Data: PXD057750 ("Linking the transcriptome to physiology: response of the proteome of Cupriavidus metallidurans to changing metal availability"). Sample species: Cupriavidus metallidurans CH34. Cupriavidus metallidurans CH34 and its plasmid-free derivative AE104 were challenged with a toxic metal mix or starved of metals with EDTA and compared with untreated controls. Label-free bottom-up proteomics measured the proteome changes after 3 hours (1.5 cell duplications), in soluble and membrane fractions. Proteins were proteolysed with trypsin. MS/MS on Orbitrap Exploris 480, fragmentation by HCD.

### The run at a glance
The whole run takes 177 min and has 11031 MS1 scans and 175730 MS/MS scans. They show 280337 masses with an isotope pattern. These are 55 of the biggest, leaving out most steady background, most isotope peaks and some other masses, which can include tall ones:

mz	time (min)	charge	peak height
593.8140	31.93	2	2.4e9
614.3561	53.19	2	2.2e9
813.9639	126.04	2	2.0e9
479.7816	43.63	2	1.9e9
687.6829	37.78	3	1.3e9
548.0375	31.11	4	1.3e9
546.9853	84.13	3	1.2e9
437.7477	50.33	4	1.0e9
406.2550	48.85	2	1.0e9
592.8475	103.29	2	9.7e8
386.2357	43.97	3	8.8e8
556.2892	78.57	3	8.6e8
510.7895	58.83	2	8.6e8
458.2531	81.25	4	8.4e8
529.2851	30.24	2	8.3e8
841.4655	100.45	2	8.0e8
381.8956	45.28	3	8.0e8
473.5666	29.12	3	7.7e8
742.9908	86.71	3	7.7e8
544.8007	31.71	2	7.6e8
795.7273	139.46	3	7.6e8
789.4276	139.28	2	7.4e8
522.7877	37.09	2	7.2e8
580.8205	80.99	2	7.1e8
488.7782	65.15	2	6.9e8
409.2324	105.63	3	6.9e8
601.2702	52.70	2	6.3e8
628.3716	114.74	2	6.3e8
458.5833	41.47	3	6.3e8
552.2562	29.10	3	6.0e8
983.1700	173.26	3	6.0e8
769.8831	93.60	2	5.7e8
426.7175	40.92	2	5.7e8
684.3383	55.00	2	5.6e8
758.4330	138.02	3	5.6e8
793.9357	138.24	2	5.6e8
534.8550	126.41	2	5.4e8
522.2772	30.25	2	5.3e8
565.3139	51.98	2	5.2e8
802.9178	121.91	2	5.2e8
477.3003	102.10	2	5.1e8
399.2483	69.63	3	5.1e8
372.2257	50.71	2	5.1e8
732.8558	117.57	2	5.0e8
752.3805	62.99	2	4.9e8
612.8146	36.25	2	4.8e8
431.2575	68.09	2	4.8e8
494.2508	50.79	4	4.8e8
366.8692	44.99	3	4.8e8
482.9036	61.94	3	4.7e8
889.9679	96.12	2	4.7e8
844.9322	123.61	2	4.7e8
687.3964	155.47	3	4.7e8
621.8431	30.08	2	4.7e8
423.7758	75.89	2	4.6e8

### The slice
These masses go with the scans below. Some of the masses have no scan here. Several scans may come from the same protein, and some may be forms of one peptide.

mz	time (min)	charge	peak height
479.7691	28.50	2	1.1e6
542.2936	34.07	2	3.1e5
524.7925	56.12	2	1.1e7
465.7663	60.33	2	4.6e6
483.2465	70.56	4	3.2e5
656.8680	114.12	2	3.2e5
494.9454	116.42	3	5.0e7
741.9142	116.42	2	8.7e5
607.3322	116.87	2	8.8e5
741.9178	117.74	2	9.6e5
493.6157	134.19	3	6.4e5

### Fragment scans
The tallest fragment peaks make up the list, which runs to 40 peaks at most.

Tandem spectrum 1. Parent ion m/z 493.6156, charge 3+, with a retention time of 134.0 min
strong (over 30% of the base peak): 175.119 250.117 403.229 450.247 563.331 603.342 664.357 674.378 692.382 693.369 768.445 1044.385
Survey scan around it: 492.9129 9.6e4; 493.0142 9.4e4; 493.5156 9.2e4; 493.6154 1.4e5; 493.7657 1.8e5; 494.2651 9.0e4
Top hit: HAAGILELASLLDR (prob. 0.99)
Protein: sn-glycerol-3-phosphate import ATP-binding protein UgpC (ugpC, Q1LLP5)
Peak identities:
mz,ion
175.119,y1
403.229,y3
450.247,b5
563.331,b6
603.342,y5
674.378,y6
692.382,b7

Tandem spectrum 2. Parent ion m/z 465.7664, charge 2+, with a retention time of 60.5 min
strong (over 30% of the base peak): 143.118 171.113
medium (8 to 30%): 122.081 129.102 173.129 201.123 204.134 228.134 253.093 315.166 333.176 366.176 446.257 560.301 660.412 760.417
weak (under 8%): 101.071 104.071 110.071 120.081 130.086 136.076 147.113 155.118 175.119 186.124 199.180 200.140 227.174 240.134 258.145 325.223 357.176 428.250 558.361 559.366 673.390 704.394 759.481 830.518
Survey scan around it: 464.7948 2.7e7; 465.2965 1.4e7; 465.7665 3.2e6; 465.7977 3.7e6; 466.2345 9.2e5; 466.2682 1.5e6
Top hit: GLSINLEGK (prob. 0.99)
Protein: Short-chain dehydrogenase/reductase SDR (Rmet_1147, Q1LP93)
Peak identities:
mz,ion
129.102,y1-H2O
130.086,y1-NH3
143.118,a2
147.113,y1
171.113,b2
173.129,internal-LS-CO
186.124,y2-H2O
200.140,internal-IN-CO
201.123,internal-LS
204.134,y2
228.134,internal-IN
240.134,b3-H2O
258.145,b3
315.166,y3-H2O
333.176,y3
357.176,internal-NLE
428.250,y4-H2O
446.257,y4
560.301,y5
673.390,y6
760.417,y7

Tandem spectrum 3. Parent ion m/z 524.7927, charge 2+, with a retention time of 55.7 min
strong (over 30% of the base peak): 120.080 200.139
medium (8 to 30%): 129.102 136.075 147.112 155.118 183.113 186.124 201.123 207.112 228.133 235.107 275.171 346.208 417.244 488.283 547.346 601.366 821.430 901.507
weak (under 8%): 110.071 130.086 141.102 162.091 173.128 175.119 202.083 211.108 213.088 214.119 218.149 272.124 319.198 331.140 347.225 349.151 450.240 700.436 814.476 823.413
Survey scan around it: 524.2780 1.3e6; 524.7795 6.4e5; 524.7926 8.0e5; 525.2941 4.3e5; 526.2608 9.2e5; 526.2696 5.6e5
Top hit: FSNVLAAAGAK (prob. 0.99)
Protein: Short-chain dehydrogenase/reductase SDR (Rmet_1147, Q1LP93)
Peak identities:
mz,ion
120.080,Imm-F
129.102,y1-H2O
130.086,y1-NH3
147.112,y1
186.124,internal-NV-CO
200.139,y2-H2O
201.123,y2-NH3
202.083,internal-SN
207.112,a2
214.119,internal-NV
218.149,y2
235.107,b2
275.171,y3
331.140,b3-H2O
346.208,y4
349.151,b3
417.244,y5
488.283,y6
601.366,y7
700.436,y8
814.476,y9
901.507,y10

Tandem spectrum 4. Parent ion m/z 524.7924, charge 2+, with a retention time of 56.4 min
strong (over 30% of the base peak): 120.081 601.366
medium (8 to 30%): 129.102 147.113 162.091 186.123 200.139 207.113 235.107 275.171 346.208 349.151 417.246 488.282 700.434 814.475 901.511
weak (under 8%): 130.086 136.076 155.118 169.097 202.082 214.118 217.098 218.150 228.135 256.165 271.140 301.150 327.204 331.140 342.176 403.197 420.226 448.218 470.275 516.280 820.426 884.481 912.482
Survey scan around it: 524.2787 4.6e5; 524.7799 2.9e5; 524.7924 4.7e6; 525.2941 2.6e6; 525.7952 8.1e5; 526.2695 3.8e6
Same precursor as scan 3. Shared peaks include that scan's y3, y4, y5, y6, y7, y8, y9 and y10.
Top hit: FSNVLAAAGAK (prob. 0.99)
Protein: Short-chain dehydrogenase/reductase SDR (Rmet_1147, Q1LP93)
Peak identities:
mz,ion
120.081,Imm-F
129.102,y1-H2O
130.086,y1-NH3
147.113,y1
186.123,internal-NV-CO
200.139,y2-H2O
202.082,internal-SN
207.113,a2
214.118,internal-NV
217.098,b2-H2O
218.150,y2
235.107,b2
256.165,internal-LAA
271.140,internal-AAAG
275.171,y3
301.150,internal-SNV
327.204,internal-NVL
331.140,b3-H2O
346.208,y4
349.151,b3
417.246,y5
420.226,a4
448.218,b4
488.282,y6
516.280,p-NH3^2
601.366,y7
700.434,y8
814.475,y9
884.481,y10-NH3
901.511,y10

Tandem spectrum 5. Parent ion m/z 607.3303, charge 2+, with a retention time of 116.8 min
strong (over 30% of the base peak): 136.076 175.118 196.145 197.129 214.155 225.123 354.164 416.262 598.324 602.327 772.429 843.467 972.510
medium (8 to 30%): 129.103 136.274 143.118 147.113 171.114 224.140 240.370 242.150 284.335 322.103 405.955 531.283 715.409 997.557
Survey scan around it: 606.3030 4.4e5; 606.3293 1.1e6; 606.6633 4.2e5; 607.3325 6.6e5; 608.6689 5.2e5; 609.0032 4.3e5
Top hit: QLEAGIADAVAR (prob. 0.99)
Protein: Transcriptional regulator (Rmet_3937, Q1LGC1)
Peak identities:
mz,ion
143.118,internal-GI-CO
171.114,internal-GI
175.118,y1
214.155,a2
224.140,b2-H2O
225.123,b2-NH3
242.150,b2
354.164,b3-NH3
416.262,y4
531.283,y5
598.324,p-H2O^2
602.327,y6
715.409,y7
772.429,y8
843.467,y9
972.510,y10

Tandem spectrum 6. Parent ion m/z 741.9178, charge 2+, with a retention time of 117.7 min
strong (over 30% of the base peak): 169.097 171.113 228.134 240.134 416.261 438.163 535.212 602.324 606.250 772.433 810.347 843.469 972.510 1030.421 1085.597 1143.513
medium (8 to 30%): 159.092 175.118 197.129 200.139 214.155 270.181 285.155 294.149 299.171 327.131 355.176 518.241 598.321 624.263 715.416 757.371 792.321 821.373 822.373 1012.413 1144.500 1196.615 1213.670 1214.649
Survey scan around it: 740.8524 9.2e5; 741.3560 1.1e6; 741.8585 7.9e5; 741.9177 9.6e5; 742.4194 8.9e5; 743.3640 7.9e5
Compared with scan 5, this peptide measures about 269.18 Da heavier. Shared peaks include that scan's y1, y4, y6, y7, y8, y9 and y10.
Top hit: GLVQLEAGIADAVAR (prob. 0.99)
Protein: Transcriptional regulator (Rmet_3937, Q1LGC1)
Peak identities:
mz,ion
171.113,b2
175.118,y1
200.139,internal-VQ-CO
228.134,internal-VQ
270.181,b3
416.261,y4
598.321,y12-H2O^2
602.324,y6
715.416,y7
772.433,y8
843.469,y9
972.510,y10
1085.597,y11
1196.615,y12-NH3

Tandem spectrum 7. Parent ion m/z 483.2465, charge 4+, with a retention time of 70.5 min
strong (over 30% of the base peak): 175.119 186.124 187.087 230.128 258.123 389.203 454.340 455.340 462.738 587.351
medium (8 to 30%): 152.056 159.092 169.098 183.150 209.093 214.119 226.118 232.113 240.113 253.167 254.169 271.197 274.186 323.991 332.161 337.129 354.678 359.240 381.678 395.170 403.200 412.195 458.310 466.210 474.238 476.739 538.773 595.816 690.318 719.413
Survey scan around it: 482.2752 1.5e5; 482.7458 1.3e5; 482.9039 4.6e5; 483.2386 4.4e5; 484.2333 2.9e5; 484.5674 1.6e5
Top hit: not identified

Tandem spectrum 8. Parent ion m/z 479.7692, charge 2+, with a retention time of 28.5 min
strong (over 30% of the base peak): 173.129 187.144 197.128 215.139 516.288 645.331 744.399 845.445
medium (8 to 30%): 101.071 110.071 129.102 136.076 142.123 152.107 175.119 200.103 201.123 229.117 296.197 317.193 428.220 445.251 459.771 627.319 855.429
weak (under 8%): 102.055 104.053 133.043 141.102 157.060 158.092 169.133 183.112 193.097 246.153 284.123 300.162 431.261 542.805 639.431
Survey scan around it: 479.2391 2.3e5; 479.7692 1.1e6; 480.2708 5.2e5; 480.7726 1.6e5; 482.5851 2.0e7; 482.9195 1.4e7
Top hit: LTVEAQAAR (prob. 0.99)
Protein: Cytochrome subunit of sulfide dehydrogenase, Flavocytochrome c cytochrome subunit, putative soxE-like protein (Rmet_3427, Q1LHS7)
Peak identities:
mz,ion
101.071,Imm-Q
102.055,Imm-E
158.092,y1-NH3
173.129,internal-TV-CO
175.119,y1
183.112,internal-TV-H2O
187.144,a2
197.128,b2-H2O
200.103,internal-AQ
201.123,internal-TV
215.139,b2
229.117,internal-VE
246.153,y2
296.197,b3-H2O
317.193,y3
445.251,y4
516.288,y5
627.319,y6-H2O
645.331,y6
744.399,y7
845.445,y8

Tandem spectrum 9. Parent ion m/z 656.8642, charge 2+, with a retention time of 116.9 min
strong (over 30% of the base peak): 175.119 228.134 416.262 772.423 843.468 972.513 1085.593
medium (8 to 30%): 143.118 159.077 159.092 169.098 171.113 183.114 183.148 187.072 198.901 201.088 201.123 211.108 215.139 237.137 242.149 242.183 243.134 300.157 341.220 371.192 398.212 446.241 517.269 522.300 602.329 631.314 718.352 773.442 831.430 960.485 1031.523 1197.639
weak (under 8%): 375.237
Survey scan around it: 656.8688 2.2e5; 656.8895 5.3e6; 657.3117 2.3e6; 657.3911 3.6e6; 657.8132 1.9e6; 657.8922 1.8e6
Against scan 5, this peptide measures about 99.07 Da heavier. Shared peaks include scan 5's y1, y4, y6, y8, y9 and y10. Moved by the same mass: that scan's b2 to 341.220 (b3 here).
Top hit: VQLEAGIADAVAR (prob. 0.99)
Protein: Transcriptional regulator (Rmet_3937, Q1LGC1)
Peak identities:
mz,ion
143.118,internal-GI-CO
159.077,internal-AD-CO
171.113,internal-GI
175.119,y1
187.072,internal-AD
201.088,internal-EA
211.108,b2-NH3
215.139,internal-LE-CO
228.134,b2
242.149,internal-QL
243.134,internal-LE
300.157,internal-IAD
341.220,b3
371.192,internal-QLE
416.262,y4
602.329,y6
772.423,y8
843.468,y9
972.513,y10
1085.593,y11

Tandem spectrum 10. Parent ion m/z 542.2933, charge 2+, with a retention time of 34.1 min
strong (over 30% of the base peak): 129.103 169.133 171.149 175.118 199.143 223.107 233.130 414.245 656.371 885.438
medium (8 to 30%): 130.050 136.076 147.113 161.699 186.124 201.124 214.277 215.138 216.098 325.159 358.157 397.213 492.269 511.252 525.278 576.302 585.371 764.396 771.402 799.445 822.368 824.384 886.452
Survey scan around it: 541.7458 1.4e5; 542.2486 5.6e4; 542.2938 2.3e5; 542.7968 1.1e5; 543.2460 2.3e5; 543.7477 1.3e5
Top hit: VVNDLEPAAR (prob. 0.99)
Protein: sn-glycerol-3-phosphate import ATP-binding protein UgpC (ugpC, Q1LLP5)
Peak identities:
mz,ion
171.149,a2
175.118,y1
199.143,b2
358.157,internal-DLE
414.245,y4
525.278,y5-H2O
656.371,y6
771.402,y7
885.438,y8

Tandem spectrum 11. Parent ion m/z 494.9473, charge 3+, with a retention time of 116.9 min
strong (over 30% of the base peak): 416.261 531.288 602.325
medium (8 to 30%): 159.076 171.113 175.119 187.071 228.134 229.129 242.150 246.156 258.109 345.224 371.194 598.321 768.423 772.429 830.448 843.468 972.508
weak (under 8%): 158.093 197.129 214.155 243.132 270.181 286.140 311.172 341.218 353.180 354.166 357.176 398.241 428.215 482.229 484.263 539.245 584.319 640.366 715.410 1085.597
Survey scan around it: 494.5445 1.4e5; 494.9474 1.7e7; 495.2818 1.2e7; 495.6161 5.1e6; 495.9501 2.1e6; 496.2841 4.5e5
The same neutral mass as scan 6, in a different charge state. Recurring here: that scan's y1, y4, y6, y7, y8, y9, y10 and y11.
Top hit: GLVQLEAGIADAVAR (prob. 0.99)
Protein: Transcriptional regulator (Rmet_3937, Q1LGC1)
Peak identities:
mz,ion
158.093,y1-NH3
159.076,internal-AD-CO
171.113,b2
175.119,y1
187.071,internal-AD
214.155,internal-QL-CO
228.134,internal-VQ
229.129,y2-NH3
242.150,internal-QL
243.132,internal-LE
246.156,y2
258.109,internal-EAG
270.181,b3
286.140,internal-DAV
341.218,internal-LVQ
345.224,y3
353.180,internal-QLE-H2O
357.176,internal-GIAD
371.194,internal-QLE
398.241,b4
416.261,y4
531.288,y5
584.319,y6-H2O
598.321,y12-H2O^2
602.325,y6
640.366,b6
715.410,y7
768.423,b8
772.429,y8
843.468,y9
972.508,y10
1085.597,y11

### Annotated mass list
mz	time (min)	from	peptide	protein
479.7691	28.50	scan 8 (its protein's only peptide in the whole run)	LTVEAQAAR	Cytochrome subunit of sulfide dehydrogenase, Flavocytochrome c cytochrome subunit, putative soxE-like protein (Q1LHS7) (rests on one peptide)
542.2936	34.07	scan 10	VVNDLEPAAR	ugpC
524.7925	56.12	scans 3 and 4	FSNVLAAAGAK	Short-chain dehydrogenase/reductase SDR (Q1LP93)
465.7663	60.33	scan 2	GLSINLEGK	Short-chain dehydrogenase/reductase SDR (Q1LP93)
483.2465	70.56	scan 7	unlabelled	-
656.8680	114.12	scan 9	VQLEAGIADAVAR	Transcriptional regulator (Q1LGC1)
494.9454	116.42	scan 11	GLVQLEAGIADAVAR	Transcriptional regulator (Q1LGC1)
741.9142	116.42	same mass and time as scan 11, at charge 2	GLVQLEAGIADAVAR	Transcriptional regulator (Q1LGC1)
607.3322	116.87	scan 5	QLEAGIADAVAR	Transcriptional regulator (Q1LGC1)
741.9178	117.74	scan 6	GLVQLEAGIADAVAR	Transcriptional regulator (Q1LGC1)
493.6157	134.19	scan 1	HAAGILELASLLDR	ugpC

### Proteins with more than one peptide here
- Scans 1 and 10: 2 peptides of sn-glycerol-3-phosphate import ATP-binding protein UgpC (ugpC, Q1LLP5). These scans cover residues 67-76 and 117-130 of its 367 residues.
- Scans 2, 3 and 4: 2 peptides of Short-chain dehydrogenase/reductase SDR (Rmet_1147, Q1LP93). These scans cover residues 2-10 and 25-35 of its 261 residues.
- Scans 5, 6, 9 and 11: 3 peptides of Transcriptional regulator (Rmet_3937, Q1LGC1). These scans cover residues 131-145 of its 153 residues.